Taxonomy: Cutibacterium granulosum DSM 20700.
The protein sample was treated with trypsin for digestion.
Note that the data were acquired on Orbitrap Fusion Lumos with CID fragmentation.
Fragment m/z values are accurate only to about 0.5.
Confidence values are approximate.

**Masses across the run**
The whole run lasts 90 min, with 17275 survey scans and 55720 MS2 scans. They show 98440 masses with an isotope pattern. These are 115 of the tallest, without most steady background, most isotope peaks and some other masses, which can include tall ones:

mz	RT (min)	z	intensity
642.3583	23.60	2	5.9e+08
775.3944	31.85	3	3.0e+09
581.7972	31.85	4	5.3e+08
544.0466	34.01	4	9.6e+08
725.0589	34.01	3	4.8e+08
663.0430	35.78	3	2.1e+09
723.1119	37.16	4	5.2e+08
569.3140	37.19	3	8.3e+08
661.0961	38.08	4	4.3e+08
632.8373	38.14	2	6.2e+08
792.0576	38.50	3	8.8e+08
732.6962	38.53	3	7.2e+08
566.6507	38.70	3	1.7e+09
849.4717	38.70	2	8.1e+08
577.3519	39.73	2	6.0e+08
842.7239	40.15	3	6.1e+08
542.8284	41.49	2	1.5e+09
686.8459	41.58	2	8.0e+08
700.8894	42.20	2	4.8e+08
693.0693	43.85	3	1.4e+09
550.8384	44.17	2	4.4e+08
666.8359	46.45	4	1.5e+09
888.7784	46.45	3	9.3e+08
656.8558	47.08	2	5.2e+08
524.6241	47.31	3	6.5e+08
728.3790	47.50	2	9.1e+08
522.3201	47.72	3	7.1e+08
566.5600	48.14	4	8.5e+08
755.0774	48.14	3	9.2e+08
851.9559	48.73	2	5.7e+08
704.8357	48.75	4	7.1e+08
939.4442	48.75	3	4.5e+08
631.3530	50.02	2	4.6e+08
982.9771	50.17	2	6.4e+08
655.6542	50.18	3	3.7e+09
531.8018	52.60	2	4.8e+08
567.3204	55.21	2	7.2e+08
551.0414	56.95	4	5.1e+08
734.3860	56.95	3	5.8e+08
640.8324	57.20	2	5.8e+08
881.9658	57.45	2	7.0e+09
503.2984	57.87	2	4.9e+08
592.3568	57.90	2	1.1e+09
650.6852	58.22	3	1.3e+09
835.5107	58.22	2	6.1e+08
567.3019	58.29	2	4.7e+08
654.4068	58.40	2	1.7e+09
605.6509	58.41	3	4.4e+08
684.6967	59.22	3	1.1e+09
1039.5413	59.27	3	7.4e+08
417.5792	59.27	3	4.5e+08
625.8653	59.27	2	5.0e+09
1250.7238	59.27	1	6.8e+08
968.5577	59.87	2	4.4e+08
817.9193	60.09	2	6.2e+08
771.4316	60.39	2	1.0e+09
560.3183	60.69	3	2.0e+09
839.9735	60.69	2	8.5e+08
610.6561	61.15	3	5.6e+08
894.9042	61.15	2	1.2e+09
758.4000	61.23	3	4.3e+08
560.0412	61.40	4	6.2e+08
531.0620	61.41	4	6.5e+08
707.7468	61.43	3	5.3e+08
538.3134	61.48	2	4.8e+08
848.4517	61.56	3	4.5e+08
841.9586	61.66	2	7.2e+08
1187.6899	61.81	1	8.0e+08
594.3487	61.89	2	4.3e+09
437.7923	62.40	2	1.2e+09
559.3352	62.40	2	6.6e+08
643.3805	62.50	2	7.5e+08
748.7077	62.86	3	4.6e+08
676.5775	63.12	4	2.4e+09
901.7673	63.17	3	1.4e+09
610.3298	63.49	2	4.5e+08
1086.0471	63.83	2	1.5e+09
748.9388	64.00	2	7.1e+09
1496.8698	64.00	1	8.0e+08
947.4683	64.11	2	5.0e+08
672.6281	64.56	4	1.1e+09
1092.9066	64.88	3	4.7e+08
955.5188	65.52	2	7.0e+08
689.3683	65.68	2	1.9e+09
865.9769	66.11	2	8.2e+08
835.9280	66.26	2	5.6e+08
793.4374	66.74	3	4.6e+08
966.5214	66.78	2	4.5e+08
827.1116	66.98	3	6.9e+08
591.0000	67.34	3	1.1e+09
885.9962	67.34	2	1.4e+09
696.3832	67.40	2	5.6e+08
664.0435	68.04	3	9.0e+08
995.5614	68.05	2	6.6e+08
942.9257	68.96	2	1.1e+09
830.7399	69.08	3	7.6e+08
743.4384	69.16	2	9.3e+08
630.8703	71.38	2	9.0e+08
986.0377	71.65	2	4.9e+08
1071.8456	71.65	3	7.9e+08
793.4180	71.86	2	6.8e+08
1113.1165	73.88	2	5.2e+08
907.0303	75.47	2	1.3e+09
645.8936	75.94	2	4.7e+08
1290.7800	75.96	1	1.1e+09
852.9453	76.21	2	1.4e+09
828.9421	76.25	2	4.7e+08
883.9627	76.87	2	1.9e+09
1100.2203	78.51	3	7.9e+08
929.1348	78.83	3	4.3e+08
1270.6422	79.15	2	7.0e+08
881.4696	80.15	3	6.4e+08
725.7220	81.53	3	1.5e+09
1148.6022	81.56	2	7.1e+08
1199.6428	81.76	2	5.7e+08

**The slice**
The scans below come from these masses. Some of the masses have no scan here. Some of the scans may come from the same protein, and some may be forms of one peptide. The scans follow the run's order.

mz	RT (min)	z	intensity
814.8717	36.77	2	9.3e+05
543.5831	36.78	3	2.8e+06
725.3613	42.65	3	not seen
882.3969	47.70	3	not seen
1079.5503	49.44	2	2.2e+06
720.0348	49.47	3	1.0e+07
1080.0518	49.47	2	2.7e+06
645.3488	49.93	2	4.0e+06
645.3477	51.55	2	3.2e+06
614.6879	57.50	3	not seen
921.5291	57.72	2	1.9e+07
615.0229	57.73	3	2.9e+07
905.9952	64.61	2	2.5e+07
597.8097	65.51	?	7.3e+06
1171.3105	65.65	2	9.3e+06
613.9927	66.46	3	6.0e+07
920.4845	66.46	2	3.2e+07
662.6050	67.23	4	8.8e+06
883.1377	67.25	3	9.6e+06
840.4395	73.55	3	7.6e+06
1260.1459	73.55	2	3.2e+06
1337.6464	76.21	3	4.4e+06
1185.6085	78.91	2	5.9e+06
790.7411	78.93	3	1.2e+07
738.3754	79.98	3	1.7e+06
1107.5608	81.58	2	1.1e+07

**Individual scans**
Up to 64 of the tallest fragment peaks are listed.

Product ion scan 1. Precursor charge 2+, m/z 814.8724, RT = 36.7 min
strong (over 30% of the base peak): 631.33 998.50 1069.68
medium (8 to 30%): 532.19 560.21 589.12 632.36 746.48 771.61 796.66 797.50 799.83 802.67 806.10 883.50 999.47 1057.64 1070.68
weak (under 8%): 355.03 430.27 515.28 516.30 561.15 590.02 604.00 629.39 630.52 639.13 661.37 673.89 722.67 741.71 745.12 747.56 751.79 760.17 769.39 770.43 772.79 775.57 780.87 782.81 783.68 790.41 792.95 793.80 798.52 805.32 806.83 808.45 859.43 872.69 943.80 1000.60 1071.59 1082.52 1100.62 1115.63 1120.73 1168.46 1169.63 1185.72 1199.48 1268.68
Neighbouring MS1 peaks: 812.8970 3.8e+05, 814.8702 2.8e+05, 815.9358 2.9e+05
Identified fragments: 430.27 is y8++; 532.19 is a4; 560.21 is b4; 561.15 is b4 iso1; 629.39 is a5; 631.33 is y6; 632.36 is y6 iso1; 661.37 is y12++; 746.48 is y7; 747.56 is y7 iso1; 770.43 is b6; 806.10 is prec-H2O++; 859.43 is y8; 883.50 is b7; 998.50 is b8; 999.47 is b8 iso1; 1069.68 is y10; 1070.68 is y10 iso1
Rank 1: FC(+57.02)DHPLLDPAGAC(+57.02)R (prob. 99%)

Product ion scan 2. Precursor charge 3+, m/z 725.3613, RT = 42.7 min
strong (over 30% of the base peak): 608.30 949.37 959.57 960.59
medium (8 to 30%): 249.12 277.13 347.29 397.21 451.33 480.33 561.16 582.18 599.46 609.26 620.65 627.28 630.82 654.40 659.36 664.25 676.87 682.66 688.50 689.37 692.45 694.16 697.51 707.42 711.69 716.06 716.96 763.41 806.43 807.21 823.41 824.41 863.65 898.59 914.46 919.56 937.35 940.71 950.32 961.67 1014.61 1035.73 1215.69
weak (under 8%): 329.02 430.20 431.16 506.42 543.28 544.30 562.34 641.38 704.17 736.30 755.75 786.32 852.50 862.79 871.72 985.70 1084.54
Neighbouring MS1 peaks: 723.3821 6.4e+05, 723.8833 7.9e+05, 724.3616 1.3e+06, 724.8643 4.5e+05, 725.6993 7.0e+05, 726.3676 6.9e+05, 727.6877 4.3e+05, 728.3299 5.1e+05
Identified fragments: 430.20 is b4; 480.33 is y9++; 506.42 is y4; 599.46 is b11-H2O++; 608.30 is b11++; 692.45 is y6; 697.51 is b13-H2O++; 763.41 is y7; 806.43 is b15++ or b8-NH3; 823.41 is b8; 824.41 is y15++; 937.35 is y17++; 959.57 is y9; 960.59 is y9 iso1; 985.70 is y18++; 1014.61 is b19++; 1084.54 is b10; 1215.69 is b11
Rank 1: GFPKPQPAC(+57.02)TMPVAEGM(+15.99)IVK (prob. 90%)

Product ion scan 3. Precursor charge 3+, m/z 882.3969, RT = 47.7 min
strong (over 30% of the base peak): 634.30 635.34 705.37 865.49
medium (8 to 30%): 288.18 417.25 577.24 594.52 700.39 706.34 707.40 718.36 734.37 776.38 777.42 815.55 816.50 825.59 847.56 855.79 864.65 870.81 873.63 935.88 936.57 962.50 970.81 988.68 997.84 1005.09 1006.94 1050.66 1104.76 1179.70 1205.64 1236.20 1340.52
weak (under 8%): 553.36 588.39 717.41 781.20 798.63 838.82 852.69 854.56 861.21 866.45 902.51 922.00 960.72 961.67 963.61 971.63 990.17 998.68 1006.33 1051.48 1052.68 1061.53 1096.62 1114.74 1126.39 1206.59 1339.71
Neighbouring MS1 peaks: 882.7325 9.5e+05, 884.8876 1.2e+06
Identified fragments: 288.18 is y2; 417.25 is y3; 577.24 is y4; 594.52 is b11-H2O++; 634.30 is y5; 635.34 is y5 iso1; 705.37 is y6; 706.34 is y6 iso1; 776.38 is y7; 777.42 is y7 iso1; 815.55 is b7; 855.79 is b15++; 902.51 is b8; 935.88 is b16++; 936.57 is y8; 970.81 is b17++; 1006.94 is b18++; 1050.66 is y9; 1051.48 is y9 iso1; 1104.76 is b10; 1179.70 is y10 or b21++; 1205.64 is b11; 1206.59 is b11 iso1; 1236.20 is b22++; 1339.71 is y11
Rank 1: SRPFDLVSTTTTC(+57.02)ENC(+57.02)AAGC(+57.02)ELR (prob. 99%)

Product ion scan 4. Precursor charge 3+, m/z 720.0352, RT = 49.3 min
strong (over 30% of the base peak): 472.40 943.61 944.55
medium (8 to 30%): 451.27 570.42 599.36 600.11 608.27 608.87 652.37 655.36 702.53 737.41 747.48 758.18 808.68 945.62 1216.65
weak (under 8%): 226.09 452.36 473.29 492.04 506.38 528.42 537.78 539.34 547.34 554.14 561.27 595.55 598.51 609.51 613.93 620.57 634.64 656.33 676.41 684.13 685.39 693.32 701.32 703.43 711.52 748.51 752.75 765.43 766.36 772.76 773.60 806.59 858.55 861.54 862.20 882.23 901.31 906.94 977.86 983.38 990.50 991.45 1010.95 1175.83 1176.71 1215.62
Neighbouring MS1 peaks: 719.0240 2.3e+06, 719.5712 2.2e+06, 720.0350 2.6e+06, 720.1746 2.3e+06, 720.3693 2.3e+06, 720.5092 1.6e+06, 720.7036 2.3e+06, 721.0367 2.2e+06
Compared with scan 2, the neutral mass is about 15.98 Da lighter. Recurring here: that scan's b11 and b11++. Shifted by that mass: that scan's y6 to 676.41, y7 to 747.48, y9 to 943.61.
Identified fragments: 472.40 is y9++ or y4-H2O; 537.78 is y10++; 547.34 is y5; 599.36 is b11-H2O++; 608.27 is b11++; 652.37 is y18+++; 655.36 is b6; 656.33 is b6 iso1; 676.41 is y6; 747.48 is y7; 748.51 is y7 iso1; 943.61 is y9; 944.55 is y9 iso1; 1215.62 is b11
Rank 1: GFPKPQPAC(+57.02)TMPVAEGMIVK (prob. 99%)

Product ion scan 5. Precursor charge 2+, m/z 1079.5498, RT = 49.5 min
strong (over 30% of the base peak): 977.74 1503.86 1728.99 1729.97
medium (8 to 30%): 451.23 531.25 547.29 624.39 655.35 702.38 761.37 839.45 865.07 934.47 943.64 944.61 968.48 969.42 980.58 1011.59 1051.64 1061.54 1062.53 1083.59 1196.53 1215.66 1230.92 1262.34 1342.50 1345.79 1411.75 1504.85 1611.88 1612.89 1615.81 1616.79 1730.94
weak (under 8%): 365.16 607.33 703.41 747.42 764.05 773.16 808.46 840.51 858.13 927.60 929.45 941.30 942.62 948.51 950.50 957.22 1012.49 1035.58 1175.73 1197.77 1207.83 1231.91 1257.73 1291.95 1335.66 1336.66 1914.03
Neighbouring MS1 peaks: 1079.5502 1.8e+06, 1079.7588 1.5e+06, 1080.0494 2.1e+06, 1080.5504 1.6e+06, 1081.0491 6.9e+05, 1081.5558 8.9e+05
The same neutral mass as scan 4, at another charge and at about the same time. The peaks in common include that scan's b6, b11, y5, y7 and y9.
Identified fragments: 547.29 is y5; 655.35 is b6; 747.42 is y7; 865.07 is y16++; 943.64 is y9; 944.61 is y9 iso1; 957.22 is b18++; 977.74 is y18++; 1175.73 is y11; 1215.66 is b11; 1335.66 is y12; 1336.66 is y12 iso1; 1411.75 is b13; 1503.86 is y14; 1504.85 is y14 iso1; 1611.88 is b15; 1612.89 is b15 iso1; 1728.99 is y16; 1729.97 is y16 iso1
Rank 1: GFPKPQPAC(+57.02)TMPVAEGMIVK (prob. 99%)

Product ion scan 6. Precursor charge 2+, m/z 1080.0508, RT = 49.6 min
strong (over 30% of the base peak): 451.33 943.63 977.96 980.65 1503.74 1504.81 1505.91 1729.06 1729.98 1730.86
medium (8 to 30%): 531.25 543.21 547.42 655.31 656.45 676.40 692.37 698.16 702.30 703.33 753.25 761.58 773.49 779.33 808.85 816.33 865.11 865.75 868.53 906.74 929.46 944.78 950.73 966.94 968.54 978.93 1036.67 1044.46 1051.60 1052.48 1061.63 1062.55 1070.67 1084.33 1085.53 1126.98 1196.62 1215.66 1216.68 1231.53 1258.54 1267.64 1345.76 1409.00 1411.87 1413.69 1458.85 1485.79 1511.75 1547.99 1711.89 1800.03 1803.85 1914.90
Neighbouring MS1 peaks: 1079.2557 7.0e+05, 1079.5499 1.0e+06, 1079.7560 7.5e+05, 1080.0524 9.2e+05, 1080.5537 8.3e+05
Identified fragments: 547.42 is y5; 655.31 is b6; 676.40 is y6; 865.11 is y16++; 943.63 is y9; 944.78 is y9 iso1; 977.96 is y18++; 1070.67 is prec-H2O++; 1215.66 is b11; 1216.68 is b11 iso1; 1411.87 is b13; 1485.79 is y14-H2O; 1503.74 is y14; 1711.89 is y16-NH3; 1729.06 is y16; 1729.98 is y16 iso1; 1800.03 is b17
Rank 1: GFPKPQPAC(+57.02)TMPVAEGMIVK at M+1 (prob. 98%)

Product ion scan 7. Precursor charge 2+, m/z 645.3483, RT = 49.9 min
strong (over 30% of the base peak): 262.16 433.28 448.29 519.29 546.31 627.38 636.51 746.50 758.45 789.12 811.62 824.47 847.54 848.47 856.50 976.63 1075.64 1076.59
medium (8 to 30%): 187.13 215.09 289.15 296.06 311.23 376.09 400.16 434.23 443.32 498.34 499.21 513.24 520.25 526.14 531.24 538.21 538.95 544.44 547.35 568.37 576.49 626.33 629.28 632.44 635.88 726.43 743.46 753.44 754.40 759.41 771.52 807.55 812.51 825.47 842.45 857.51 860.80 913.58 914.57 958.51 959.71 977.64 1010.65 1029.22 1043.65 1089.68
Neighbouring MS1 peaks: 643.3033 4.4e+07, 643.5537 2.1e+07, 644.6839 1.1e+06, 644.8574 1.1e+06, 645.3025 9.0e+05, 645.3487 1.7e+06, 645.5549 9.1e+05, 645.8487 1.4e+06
Identified fragments: 187.13 is a2; 215.09 is b2; 262.16 is y2; 443.32 is b4; 448.29 is y3; 519.29 is y4; 520.25 is y4 iso1; 544.44 is b5; 632.44 is y5; 636.51 is prec-H2O++; 743.46 is a7; 746.50 is y6; 753.44 is b7-H2O; 754.40 is b7-NH3; 771.52 is b7; 824.47 is b8-H2O; 842.45 is b8; 847.54 is y7; 848.47 is y7 iso1; 958.51 is y8-H2O; 959.71 is y8-H2O iso1; 976.63 is y8; 977.64 is y8 iso1; 1010.65 is b9-H2O; 1075.64 is y9; 1076.59 is y9 iso1
Rank 1: LTVETNLAWSR (prob. 99%)

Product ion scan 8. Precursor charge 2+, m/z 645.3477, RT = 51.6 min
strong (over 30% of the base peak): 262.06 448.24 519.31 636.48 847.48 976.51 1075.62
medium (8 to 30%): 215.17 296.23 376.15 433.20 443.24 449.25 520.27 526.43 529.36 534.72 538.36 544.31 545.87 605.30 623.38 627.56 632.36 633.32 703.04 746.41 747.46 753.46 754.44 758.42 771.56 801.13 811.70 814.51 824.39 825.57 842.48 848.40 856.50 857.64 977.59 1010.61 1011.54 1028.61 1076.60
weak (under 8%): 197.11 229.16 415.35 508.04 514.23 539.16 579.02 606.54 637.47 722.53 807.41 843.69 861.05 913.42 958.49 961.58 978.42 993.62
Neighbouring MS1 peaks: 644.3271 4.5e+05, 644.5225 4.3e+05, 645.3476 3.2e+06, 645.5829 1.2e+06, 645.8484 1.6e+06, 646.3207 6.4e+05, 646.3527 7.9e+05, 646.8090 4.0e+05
Same precursor as scan 7, but 2 min later. Shared peaks include scan 7's y2, y3, y4, y5, y6, y7, y8 and y9.
Identified fragments: 197.11 is b2-H2O; 215.17 is b2; 262.06 is y2; 296.23 is b3-H2O; 443.24 is b4; 448.24 is y3; 449.25 is y3 iso1; 519.31 is y4; 520.27 is y4 iso1; 538.36 is y9++; 544.31 is b5; 632.36 is y5; 636.48 is prec-H2O++; 746.41 is y6; 747.46 is y6 iso1; 753.46 is b7-H2O; 771.56 is b7; 814.51 is a8; 824.39 is b8-H2O; 842.48 is b8; 847.48 is y7; 848.40 is y7 iso1; 958.49 is y8-H2O; 976.51 is y8; 977.59 is y8 iso1; 1010.61 is b9-H2O; 1011.54 is b9-NH3; 1028.61 is b9; 1075.62 is y9; 1076.60 is y9 iso1
Rank 1: LTVETNLAWSR (prob. 99%)

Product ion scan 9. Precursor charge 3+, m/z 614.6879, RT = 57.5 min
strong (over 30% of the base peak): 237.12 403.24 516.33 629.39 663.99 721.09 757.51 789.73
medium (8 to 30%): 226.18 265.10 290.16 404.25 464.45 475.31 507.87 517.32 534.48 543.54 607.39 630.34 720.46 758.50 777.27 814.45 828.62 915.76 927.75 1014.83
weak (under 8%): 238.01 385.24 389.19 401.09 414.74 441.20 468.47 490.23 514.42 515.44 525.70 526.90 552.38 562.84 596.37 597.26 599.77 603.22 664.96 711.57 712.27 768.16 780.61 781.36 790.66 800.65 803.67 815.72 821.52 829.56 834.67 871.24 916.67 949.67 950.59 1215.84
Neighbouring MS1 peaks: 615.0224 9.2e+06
Identified fragments: 237.12 is a2; 265.10 is b2; 290.16 is y2; 385.24 is y3-H2O; 403.24 is y3; 404.25 is y3 iso1; 414.74 is y7++; 464.45 is b8++; 490.23 is b4; 507.87 is b9++; 516.33 is y4; 517.32 is y4 iso1; 534.48 is b10-H2O++; 543.54 is b10++; 562.84 is y10-H2O++; 607.39 is b11++; 629.39 is y5; 630.34 is y5 iso1; 663.99 is b12++; 711.57 is b13-H2O++; 720.46 is b13++; 757.51 is y6; 758.50 is y6 iso1; 777.27 is b14++; 789.73 is y14++; 814.45 is b7; 828.62 is y7; 829.56 is y7 iso1; 834.67 is b15++; 871.24 is y15++
Rank 1: TYPKPINISAQILLDR (prob. 99%)

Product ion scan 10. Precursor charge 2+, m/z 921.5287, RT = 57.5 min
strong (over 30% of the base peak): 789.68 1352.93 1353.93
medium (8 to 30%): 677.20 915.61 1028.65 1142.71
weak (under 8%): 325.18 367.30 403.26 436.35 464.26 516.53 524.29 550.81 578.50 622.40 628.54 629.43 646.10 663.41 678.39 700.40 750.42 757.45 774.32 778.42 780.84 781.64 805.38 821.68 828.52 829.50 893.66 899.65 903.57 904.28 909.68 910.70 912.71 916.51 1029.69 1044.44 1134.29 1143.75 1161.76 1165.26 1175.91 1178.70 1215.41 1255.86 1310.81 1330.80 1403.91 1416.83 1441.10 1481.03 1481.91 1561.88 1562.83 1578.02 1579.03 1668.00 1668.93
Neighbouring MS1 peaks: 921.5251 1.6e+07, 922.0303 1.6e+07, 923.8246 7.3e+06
The same neutral mass as scan 9, at another charge and at about the same time. The peaks in common include scan 9's y3, y4, y5, y6, y7 and y14++.
Identified fragments: 403.26 is y3; 516.53 is y4; 629.43 is y5; 677.20 is y12++; 700.40 is b6; 757.45 is y6; 789.68 is y14++; 828.52 is y7; 829.50 is y7 iso1; 899.65 is a8; 912.71 is prec-H2O++; 915.61 is y8; 916.51 is y8 iso1; 1028.65 is y9; 1029.69 is y9 iso1; 1142.71 is y10; 1143.75 is y10 iso1; 1255.86 is y11; 1352.93 is y12; 1353.93 is y12 iso1; 1481.03 is y13; 1481.91 is y13 iso1; 1578.02 is y14; 1579.03 is y14 iso1; 1668.00 is b15; 1668.93 is b15 iso1
Rank 1: TYPKPINISAQILLDR (prob. 99%)

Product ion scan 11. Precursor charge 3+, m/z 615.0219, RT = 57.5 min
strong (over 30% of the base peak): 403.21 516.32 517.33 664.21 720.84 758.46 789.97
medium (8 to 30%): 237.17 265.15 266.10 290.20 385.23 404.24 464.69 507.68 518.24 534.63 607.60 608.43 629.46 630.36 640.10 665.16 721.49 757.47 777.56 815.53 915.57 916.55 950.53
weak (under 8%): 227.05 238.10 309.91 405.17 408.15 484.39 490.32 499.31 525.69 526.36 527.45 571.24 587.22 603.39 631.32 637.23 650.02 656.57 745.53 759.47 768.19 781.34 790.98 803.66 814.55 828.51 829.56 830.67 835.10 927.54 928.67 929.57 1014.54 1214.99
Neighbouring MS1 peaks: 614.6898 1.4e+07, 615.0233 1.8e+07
Identified fragments: 237.17 is a2; 265.15 is b2; 290.20 is y2; 385.23 is y3-H2O; 403.21 is y3; 404.24 is y3 iso1; 464.69 is b8++; 490.32 is b4; 516.32 is y4; 587.22 is b5; 629.46 is y5; 664.21 is b12++; 720.84 is b13++; 757.47 is y6; 777.56 is b14++; 789.97 is y14++; 815.53 is b7; 828.51 is y7; 835.10 is b15++; 915.57 is y8; 916.55 is y8 iso1; 928.67 is b8; 929.57 is b8 iso1
Rank 1: TYPKPIN(+0.98)ISAQILLDR (prob. 45%) or TYPKPINISAQ(+0.98)ILLDR (prob. 30%) or TYPKPINISAQILLDR at M+1 (prob. 15%)
The 1 Da shift has two readings: isotope or deamidation.

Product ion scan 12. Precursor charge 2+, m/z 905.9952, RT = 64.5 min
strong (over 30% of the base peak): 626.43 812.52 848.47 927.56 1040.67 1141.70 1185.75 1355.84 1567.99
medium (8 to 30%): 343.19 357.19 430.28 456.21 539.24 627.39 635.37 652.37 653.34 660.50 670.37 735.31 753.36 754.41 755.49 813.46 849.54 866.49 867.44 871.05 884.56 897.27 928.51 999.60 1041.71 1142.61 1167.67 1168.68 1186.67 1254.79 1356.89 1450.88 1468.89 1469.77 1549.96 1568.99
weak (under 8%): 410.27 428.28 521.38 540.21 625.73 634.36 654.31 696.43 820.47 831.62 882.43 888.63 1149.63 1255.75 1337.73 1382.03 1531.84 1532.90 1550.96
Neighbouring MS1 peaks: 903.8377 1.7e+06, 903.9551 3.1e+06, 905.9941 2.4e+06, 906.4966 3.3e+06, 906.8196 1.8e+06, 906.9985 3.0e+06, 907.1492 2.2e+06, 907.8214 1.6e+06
Identified fragments: 343.19 is y3; 357.19 is b3; 428.28 is a4; 430.28 is y4; 456.21 is b4; 539.24 is b5-H2O; 626.43 is y6; 627.39 is y6 iso1; 652.37 is b6-H2O; 670.37 is b6; 753.36 is b7-H2O; 755.49 is y7; 812.52 is y8; 813.46 is y8 iso1; 866.49 is b8-H2O; 867.44 is b8-H2O iso1; 884.56 is b8; 897.27 is prec-H2O++; 927.56 is y9; 928.51 is y9 iso1; 999.60 is b9; 1040.67 is y10; 1041.71 is y10 iso1; 1141.70 is y11; 1142.61 is y11 iso1; 1167.67 is b11-H2O; 1185.75 is b11; 1186.67 is b11 iso1; 1254.79 is y12; 1255.75 is y12 iso1; 1337.73 is y13-H2O; 1355.84 is y13; 1356.89 is y13 iso1; 1450.88 is b14-H2O; 1468.89 is b14; 1469.77 is b14 iso1; 1549.96 is y15-H2O or b15-H2O; 1567.99 is y15; 1568.99 is y15 iso1
Rank 1: ENLVTLTIDGEPVSVPK (prob. 98%)

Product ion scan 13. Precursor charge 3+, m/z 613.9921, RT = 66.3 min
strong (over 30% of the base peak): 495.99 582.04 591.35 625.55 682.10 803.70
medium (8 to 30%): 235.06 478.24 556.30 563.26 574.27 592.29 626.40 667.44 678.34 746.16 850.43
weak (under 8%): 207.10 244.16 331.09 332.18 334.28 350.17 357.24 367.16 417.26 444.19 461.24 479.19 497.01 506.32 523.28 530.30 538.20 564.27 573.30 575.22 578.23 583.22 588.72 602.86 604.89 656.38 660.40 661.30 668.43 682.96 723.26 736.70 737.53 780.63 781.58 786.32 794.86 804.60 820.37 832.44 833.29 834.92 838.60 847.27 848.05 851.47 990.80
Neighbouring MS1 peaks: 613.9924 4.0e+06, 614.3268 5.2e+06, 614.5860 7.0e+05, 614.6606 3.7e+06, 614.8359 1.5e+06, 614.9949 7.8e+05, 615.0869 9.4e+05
Identified fragments: 207.10 is a2; 235.06 is b2; 332.18 is b3-H2O; 350.17 is b3; 417.26 is y3; 461.24 is b4-NH3; 478.24 is b4; 479.19 is b4 iso1; 495.99 is y8++; 563.26 is a5; 574.27 is b5-NH3; 575.22 is b5-NH3 iso1; 582.04 is y10++; 591.35 is b5; 592.29 is b5 iso1; 625.55 is y11++; 667.44 is y5; 668.43 is y5 iso1; 678.34 is b6; 682.10 is y12++; 746.16 is y13++; 780.63 is y6; 781.58 is y6 iso1; 803.70 is y14++; 850.43 is b8; 851.47 is b8 iso1
Rank 1: FSDQISGDPLIHLLER (prob. 99%)

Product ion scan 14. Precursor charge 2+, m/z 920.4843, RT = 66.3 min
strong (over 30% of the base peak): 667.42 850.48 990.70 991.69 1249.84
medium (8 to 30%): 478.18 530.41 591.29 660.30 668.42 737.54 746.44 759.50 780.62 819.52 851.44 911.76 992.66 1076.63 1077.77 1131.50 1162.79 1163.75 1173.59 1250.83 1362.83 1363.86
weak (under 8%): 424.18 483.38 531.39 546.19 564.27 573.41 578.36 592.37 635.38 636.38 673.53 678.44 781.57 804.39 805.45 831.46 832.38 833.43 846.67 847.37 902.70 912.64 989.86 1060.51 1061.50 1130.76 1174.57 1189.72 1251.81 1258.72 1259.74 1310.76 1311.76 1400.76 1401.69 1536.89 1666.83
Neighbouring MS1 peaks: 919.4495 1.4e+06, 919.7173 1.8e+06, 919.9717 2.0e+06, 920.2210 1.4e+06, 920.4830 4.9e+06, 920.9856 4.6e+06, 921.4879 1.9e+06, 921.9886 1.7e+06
Same neutral mass as scan 13, in a different charge state and at about the same time. The peaks in common include that scan's b4, b5, b6, b8, y5 and y6.
Identified fragments: 478.18 is b4; 530.41 is y4; 531.39 is y4 iso1; 573.41 is b5-H2O; 591.29 is b5; 592.37 is b5 iso1; 660.30 is b6-H2O; 667.42 is y5; 668.42 is y5 iso1; 678.44 is b6; 780.62 is y6; 781.57 is y6 iso1; 832.38 is b8-H2O; 850.48 is b8; 851.44 is b8 iso1; 911.76 is prec-H2O++; 990.70 is y8; 991.69 is y8 iso1; 1060.51 is b10; 1061.50 is b10 iso1; 1162.79 is y10; 1163.75 is y10 iso1; 1173.59 is b11; 1174.57 is b11 iso1; 1249.84 is y11; 1250.83 is y11 iso1; 1310.76 is b12; 1362.83 is y12; 1363.86 is y12 iso1; 1536.89 is b14
Rank 1: FSDQISGDPLIHLLER (prob. 99%)

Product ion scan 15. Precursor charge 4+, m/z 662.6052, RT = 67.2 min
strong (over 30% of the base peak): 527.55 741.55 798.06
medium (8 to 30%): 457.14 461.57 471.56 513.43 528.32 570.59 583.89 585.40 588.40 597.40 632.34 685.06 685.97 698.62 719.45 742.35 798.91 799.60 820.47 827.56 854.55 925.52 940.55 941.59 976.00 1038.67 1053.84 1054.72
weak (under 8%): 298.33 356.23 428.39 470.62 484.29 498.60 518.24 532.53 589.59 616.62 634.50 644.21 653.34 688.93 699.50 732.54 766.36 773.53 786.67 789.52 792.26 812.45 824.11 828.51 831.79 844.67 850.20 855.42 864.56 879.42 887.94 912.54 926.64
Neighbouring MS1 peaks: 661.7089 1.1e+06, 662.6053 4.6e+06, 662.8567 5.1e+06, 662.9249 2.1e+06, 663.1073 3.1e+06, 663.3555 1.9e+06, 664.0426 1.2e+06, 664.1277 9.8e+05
Identified fragments: 457.14 is y11+++; 518.24 is y4-NH3; 527.55 is b10++; 583.89 is b11++; 585.40 is b6; 632.34 is y5; 685.06 is y11++; 698.62 is b7; 741.55 is y12++; 798.06 is y13++; 827.56 is b8; 828.51 is b8 iso1; 854.55 is y14++; 940.55 is b9; 941.59 is b9 iso1; 1053.84 is b10
Rank 1: KSQAGILELLLINHPLDC(+57.02)PIC(+57.02)DK (prob. 99%)

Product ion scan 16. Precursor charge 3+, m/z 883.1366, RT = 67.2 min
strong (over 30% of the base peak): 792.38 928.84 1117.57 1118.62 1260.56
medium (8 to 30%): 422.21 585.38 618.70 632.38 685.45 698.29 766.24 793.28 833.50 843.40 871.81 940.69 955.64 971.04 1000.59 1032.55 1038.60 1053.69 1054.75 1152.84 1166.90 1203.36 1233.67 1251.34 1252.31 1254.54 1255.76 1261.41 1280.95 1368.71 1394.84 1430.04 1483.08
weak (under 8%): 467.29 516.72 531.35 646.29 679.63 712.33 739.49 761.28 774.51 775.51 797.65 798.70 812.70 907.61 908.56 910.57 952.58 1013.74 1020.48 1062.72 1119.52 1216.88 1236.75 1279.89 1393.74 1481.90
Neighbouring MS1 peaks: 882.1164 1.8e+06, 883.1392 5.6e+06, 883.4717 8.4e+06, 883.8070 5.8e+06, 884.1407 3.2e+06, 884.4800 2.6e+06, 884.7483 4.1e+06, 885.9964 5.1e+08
Same neutral mass as scan 15, in a different charge state and at about the same time. Shared peaks include that scan's b6, b9, b10 and y5.
Identified fragments: 422.21 is y3; 585.38 is b6; 632.38 is y5; 766.24 is b14++; 792.38 is y6; 793.28 is y6 iso1; 928.84 is b17++; 940.69 is b9; 1020.48 is y8; 1053.69 is b10; 1054.75 is b10 iso1; 1117.57 is y9; 1118.62 is y9 iso1; 1152.84 is y20++; 1166.90 is b11; 1216.88 is y21++; 1251.34 is b22++ or y22-H2O++; 1254.54 is y10; 1260.56 is y22++; 1279.89 is b12; 1368.71 is y11; 1481.90 is y12
Rank 1: KSQAGILELLLINHPLDC(+57.02)PIC(+57.02)DK (prob. 99%)

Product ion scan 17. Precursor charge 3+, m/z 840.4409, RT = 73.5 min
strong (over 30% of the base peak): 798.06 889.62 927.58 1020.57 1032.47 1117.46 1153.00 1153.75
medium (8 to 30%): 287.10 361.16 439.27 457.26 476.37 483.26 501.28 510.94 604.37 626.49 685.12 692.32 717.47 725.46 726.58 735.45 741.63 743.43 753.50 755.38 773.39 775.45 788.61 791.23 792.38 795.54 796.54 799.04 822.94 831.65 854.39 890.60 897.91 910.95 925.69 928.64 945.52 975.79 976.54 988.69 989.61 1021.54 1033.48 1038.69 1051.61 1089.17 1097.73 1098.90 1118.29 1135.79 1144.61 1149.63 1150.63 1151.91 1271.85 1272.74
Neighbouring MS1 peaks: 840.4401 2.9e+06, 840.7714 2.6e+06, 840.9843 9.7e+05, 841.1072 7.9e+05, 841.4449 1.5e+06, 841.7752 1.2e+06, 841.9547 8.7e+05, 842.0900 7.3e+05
Against scan 16, this peptide measures about 128.09 Da lighter. Recurring here: that scan's y6, y8, y9 and y20++. Shifted by that mass: that scan's b6 to 457.26 (b5 here), b10 to 925.69 (b9 here), b11 to 1038.69 (b10 here).
Identified fragments: 287.10 is b3; 439.27 is b5-H2O; 457.26 is b5; 685.12 is y11++; 741.63 is y12++ or b14-H2O++; 792.38 is y6; 795.54 is b8-NH3; 798.06 is y13++; 854.39 is y14++; 910.95 is y15++; 925.69 is b9; 975.79 is y16++; 1020.57 is y8; 1021.54 is y8 iso1; 1032.47 is y17++; 1038.69 is b10; 1117.46 is y9; 1118.29 is y9 iso1; 1153.00 is y20++
Rank 1: SQAGILELLLINHPLDC(+57.02)PIC(+57.02)DK (prob. 99%)

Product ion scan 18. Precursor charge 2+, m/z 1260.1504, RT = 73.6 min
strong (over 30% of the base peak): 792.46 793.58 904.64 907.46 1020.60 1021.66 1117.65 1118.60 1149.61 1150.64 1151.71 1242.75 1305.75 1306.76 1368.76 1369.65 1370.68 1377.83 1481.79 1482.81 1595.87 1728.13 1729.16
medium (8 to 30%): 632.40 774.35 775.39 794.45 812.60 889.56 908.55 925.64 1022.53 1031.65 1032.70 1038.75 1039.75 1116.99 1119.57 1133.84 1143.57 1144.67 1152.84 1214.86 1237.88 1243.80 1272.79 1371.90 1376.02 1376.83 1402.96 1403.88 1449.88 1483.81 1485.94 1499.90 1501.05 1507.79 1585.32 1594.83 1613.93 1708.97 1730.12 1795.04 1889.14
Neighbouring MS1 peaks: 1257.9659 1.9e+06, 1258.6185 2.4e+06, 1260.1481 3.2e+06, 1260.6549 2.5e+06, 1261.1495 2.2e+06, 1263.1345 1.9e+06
The same neutral mass as scan 17, at another charge and at about the same time. Shared peaks include that scan's b9, b10, y6, y8 and y9.
Identified fragments: 632.40 is y5; 774.35 is y6-H2O; 775.39 is y6-NH3; 792.46 is y6; 793.58 is y6 iso1; 812.60 is b8; 889.56 is y7-H2O; 907.46 is y7; 925.64 is b9; 1020.60 is y8; 1021.66 is y8 iso1; 1038.75 is b10; 1117.65 is y9; 1118.60 is y9 iso1; 1133.84 is b11-H2O; 1151.71 is b11; 1237.88 is a12; 1368.76 is y11; 1369.65 is y11 iso1; 1402.96 is b13; 1403.88 is b13 iso1; 1481.79 is y12; 1482.81 is y12 iso1; 1499.90 is b14; 1501.05 is b14 iso1; 1594.83 is y13; 1728.13 is b16; 1729.16 is b16 iso1
Rank 1: SQAGILELLLINHPLDC(+57.02)PIC(+57.02)DK (prob. 98%)

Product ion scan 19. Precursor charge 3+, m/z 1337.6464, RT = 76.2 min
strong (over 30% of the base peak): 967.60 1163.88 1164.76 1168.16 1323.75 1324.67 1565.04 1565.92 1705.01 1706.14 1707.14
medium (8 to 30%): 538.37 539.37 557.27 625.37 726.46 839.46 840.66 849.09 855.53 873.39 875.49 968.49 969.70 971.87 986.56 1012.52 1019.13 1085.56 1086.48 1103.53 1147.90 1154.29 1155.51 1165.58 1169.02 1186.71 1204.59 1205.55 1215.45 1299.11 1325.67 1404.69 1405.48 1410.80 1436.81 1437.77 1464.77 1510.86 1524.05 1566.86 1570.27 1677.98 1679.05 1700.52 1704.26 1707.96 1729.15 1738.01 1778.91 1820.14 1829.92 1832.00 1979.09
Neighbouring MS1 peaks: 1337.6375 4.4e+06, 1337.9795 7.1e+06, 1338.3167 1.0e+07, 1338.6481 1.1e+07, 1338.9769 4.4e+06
Identified fragments: 538.37 is y4; 539.37 is b6-NH3; 625.37 is y5; 726.46 is y6; 839.46 is y7; 840.66 is y7 iso1; 855.53 is b9-H2O; 873.39 is b9; 967.60 is y9; 968.49 is y9 iso1; 1085.56 is b11-H2O; 1103.53 is b11; 1163.88 is y11; 1186.71 is b12-H2O; 1204.59 is b12; 1215.45 is b23-H2O++; 1323.75 is y12; 1324.67 is y12 iso1; 1436.81 is y13; 1464.77 is b14; 1565.04 is y14; 1565.92 is y14 iso1; 1677.98 is y15; 1679.05 is y15 iso1; 1829.92 is b17
Rank 1: GAVSQIGPYTETPYDSYFSGNVIQIC(+57.02)PVGALTSAEYR (prob. 90%)

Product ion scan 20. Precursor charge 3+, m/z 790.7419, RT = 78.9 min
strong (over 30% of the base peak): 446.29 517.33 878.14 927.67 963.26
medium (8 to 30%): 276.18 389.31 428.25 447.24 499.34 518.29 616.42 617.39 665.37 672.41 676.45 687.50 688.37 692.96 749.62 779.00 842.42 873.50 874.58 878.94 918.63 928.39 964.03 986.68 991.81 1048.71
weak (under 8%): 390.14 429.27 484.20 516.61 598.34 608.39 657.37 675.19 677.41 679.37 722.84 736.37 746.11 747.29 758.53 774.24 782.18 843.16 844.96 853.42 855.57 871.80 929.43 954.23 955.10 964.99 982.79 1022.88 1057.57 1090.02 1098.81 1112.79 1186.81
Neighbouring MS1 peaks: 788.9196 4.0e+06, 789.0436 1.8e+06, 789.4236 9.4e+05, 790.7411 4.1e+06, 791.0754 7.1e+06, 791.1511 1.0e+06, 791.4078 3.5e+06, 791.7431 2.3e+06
Identified fragments: 276.18 is y2; 389.31 is y3; 390.14 is y3 iso1; 428.25 is y4-H2O or y9-H2O++; 446.29 is y4; 447.24 is y4 iso1; 499.34 is y5-H2O; 517.33 is y5; 518.29 is y5 iso1; 598.34 is y6-H2O; 616.42 is y6; 617.39 is y6 iso1; 657.37 is b12++; 672.41 is b6; 687.50 is y7; 688.37 is y7 iso1; 692.96 is b13++; 749.62 is b14++; 758.53 is y8; 842.42 is b16++; 855.57 is y9-H2O; 873.50 is y9; 874.58 is y9 iso1; 878.14 is b17++; 918.63 is b18-H2O++; 927.67 is b18++; 963.26 is b19++; 986.68 is y10; 991.81 is b20++; 1057.57 is y11; 1186.81 is y12
Rank 1: RN(+0.98)GTLEPASWAEAIDAAVAGLTR (prob. 80%)

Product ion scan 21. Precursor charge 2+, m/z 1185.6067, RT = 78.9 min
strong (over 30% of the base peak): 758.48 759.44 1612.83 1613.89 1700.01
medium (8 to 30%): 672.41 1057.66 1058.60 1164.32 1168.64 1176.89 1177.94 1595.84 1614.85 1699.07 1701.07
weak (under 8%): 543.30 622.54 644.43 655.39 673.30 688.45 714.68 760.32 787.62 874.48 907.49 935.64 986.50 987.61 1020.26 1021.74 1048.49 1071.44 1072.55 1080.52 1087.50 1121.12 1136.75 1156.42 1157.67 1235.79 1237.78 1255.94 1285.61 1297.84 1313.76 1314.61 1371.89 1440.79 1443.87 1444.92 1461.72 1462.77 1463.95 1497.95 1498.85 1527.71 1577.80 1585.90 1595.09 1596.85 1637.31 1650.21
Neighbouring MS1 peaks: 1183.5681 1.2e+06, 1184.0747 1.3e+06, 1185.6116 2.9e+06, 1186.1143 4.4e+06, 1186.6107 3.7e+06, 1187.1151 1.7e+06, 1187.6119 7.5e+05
Identified fragments: 543.30 is b5; 644.43 is a6; 655.39 is b6-NH3; 672.41 is b6; 673.30 is b6 iso1; 758.48 is y8; 759.44 is y8 iso1; 986.50 is y10; 1021.74 is y20++; 1057.66 is y11; 1058.60 is y11 iso1; 1168.64 is y12-H2O; 1176.89 is prec-H2O++; 1313.76 is b12; 1443.87 is y14; 1444.92 is y14 iso1; 1497.95 is b14; 1498.85 is b14 iso1; 1595.84 is b15-NH3; 1596.85 is b15-NH3 iso1; 1612.83 is b15; 1699.07 is y17
Rank 1: RN(+0.98)GTLEPASWAEAIDAAVAGLTR (prob. 85%)

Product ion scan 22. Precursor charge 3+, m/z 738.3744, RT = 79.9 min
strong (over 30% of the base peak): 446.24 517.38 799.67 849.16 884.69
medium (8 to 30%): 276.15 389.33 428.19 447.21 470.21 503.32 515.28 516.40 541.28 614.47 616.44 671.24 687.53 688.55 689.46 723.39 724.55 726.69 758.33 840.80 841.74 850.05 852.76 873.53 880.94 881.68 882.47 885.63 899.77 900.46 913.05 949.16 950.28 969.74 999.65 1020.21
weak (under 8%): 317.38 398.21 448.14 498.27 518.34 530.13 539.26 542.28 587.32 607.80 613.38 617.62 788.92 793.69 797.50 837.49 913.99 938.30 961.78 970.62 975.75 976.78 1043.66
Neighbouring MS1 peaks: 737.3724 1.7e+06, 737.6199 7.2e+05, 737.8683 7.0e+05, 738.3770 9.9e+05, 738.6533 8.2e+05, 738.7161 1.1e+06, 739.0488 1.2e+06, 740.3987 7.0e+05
Identified fragments: 276.15 is y2; 389.33 is y3; 446.24 is y4; 447.21 is y4 iso1; 498.27 is b5-NH3; 515.28 is b5; 516.40 is b5 iso1; 517.38 is y5; 518.34 is y5 iso1; 614.47 is b12++; 616.44 is y6; 617.62 is y6 iso1; 687.53 is y7; 799.67 is b16++; 849.16 is b17++; 873.53 is y9; 884.69 is b18++; 913.05 is b19++; 969.74 is b20++; 1020.21 is b21++
Rank 1: NGTLEPASWAEAIDAAVAGLTR (prob. 90%)

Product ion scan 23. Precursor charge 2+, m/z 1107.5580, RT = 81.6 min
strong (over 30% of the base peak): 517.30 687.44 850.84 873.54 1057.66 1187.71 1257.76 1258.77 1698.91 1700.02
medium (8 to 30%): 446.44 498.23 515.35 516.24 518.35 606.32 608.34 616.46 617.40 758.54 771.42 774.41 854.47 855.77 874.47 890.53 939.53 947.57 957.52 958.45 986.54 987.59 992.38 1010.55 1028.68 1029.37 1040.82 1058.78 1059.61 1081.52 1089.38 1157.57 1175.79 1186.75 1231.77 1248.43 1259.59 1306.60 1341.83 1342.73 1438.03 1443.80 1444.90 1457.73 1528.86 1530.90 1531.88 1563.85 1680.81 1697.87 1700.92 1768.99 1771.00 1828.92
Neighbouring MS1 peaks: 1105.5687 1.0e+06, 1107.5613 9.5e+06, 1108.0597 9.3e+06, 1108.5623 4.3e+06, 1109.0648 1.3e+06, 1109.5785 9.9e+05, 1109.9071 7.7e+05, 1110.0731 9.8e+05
Identified fragments: 446.44 is y4; 498.23 is b5-H2O; 516.24 is b5; 517.30 is y5; 518.35 is y5 iso1; 616.46 is y6; 687.44 is y7; 758.54 is y8; 771.42 is b8; 873.54 is y9; 874.47 is y9 iso1; 939.53 is b9-H2O; 957.52 is b9; 986.54 is y10; 1010.55 is b10-H2O; 1057.66 is y11; 1058.78 is y11 iso1; 1157.57 is b11; 1186.75 is y12; 1257.76 is y13; 1258.77 is y13 iso1; 1341.83 is b13; 1443.80 is y14; 1530.90 is y15; 1531.88 is y15 iso1; 1680.81 is b17-NH3; 1697.87 is b17; 1698.91 is y17; 1700.02 is y17 iso1; 1768.99 is b18
Rank 1: N(+0.98)GTLEPASWAEAIDAAVAGLTR (prob. 45%)

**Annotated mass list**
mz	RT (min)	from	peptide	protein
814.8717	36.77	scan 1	FC(+57.02)DHPLLDPAGAC(+57.02)R	NADH-quinone oxidoreductase subunit G (U1GHT9)
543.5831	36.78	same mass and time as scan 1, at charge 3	FC(+57.02)DHPLLDPAGAC(+57.02)R	NADH-quinone oxidoreductase subunit G (U1GHT9)
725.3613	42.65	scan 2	GFPKPQPAC(+57.02)TMPVAEGM(+15.99)IVK	NADH-quinone oxidoreductase subunit G (U1GHT9)
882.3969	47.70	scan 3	SRPFDLVSTTTTC(+57.02)ENC(+57.02)AAGC(+57.02)ELR	NADH-quinone oxidoreductase subunit G (U1GHT9)
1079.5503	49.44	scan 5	GFPKPQPAC(+57.02)TMPVAEGMIVK	NADH-quinone oxidoreductase subunit G (U1GHT9)
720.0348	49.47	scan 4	GFPKPQPAC(+57.02)TMPVAEGMIVK	NADH-quinone oxidoreductase subunit G (U1GHT9)
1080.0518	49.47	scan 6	GFPKPQPAC(+57.02)TMPVAEGMIVK at M+1	NADH-quinone oxidoreductase subunit G (U1GHT9)
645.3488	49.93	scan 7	LTVETNLAWSR	NADH-quinone oxidoreductase subunit G (U1GHT9)
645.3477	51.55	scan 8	LTVETNLAWSR	NADH-quinone oxidoreductase subunit G (U1GHT9)
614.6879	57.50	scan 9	TYPKPINISAQILLDR	NADH-quinone oxidoreductase subunit G (U1GHT9)
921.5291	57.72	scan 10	TYPKPINISAQILLDR	NADH-quinone oxidoreductase subunit G (U1GHT9)
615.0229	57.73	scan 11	TYPKPIN(+0.98)ISAQILLDR (uncertain)	NADH-quinone oxidoreductase subunit G (U1GHT9)
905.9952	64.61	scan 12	ENLVTLTIDGEPVSVPK	NADH-quinone oxidoreductase subunit G (U1GHT9)
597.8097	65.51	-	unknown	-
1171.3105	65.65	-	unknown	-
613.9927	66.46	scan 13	FSDQISGDPLIHLLER	NADH-quinone oxidoreductase subunit G (U1GHT9)
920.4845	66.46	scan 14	FSDQISGDPLIHLLER	NADH-quinone oxidoreductase subunit G (U1GHT9)
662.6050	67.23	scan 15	KSQAGILELLLINHPLDC(+57.02)PIC(+57.02)DK	NADH-quinone oxidoreductase subunit G (U1GHT9)
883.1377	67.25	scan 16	KSQAGILELLLINHPLDC(+57.02)PIC(+57.02)DK	NADH-quinone oxidoreductase subunit G (U1GHT9)
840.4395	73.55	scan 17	SQAGILELLLINHPLDC(+57.02)PIC(+57.02)DK	NADH-quinone oxidoreductase subunit G (U1GHT9)
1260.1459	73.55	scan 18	SQAGILELLLINHPLDC(+57.02)PIC(+57.02)DK	NADH-quinone oxidoreductase subunit G (U1GHT9)
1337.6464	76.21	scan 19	GAVSQIGPYTETPYDSYFSGNVIQIC(+57.02)PVGALTSAEYR	NADH-quinone oxidoreductase subunit G (U1GHT9)
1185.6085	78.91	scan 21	RN(+0.98)GTLEPASWAEAIDAAVAGLTR	NADH-quinone oxidoreductase subunit G (U1GHT9)
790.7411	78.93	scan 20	RN(+0.98)GTLEPASWAEAIDAAVAGLTR (uncertain)	NADH-quinone oxidoreductase subunit G (U1GHT9), if the peptide is right
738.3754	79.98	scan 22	NGTLEPASWAEAIDAAVAGLTR	NADH-quinone oxidoreductase subunit G (U1GHT9)
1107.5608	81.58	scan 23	N(+0.98)GTLEPASWAEAIDAAVAGLTR (only a guess)	NADH-quinone oxidoreductase subunit G (U1GHT9), if the peptide is right

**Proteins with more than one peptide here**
- Scans 1, 2, 3, 4, 5, 6, 7, 8, 9, 10, 11, 12, 13, 14, 15, 16, 17, 18, 19, 21 and 22: 12 peptides of NADH-quinone oxidoreductase subunit G (H641_05908, U1GHT9). These scans cover residues 12-28, 46-59, 73-92, 102-124, 150-165, 177-229, 232-254, 302-324 and 336-346 of its 376 residues. Scans 20 and 23 may belong here too.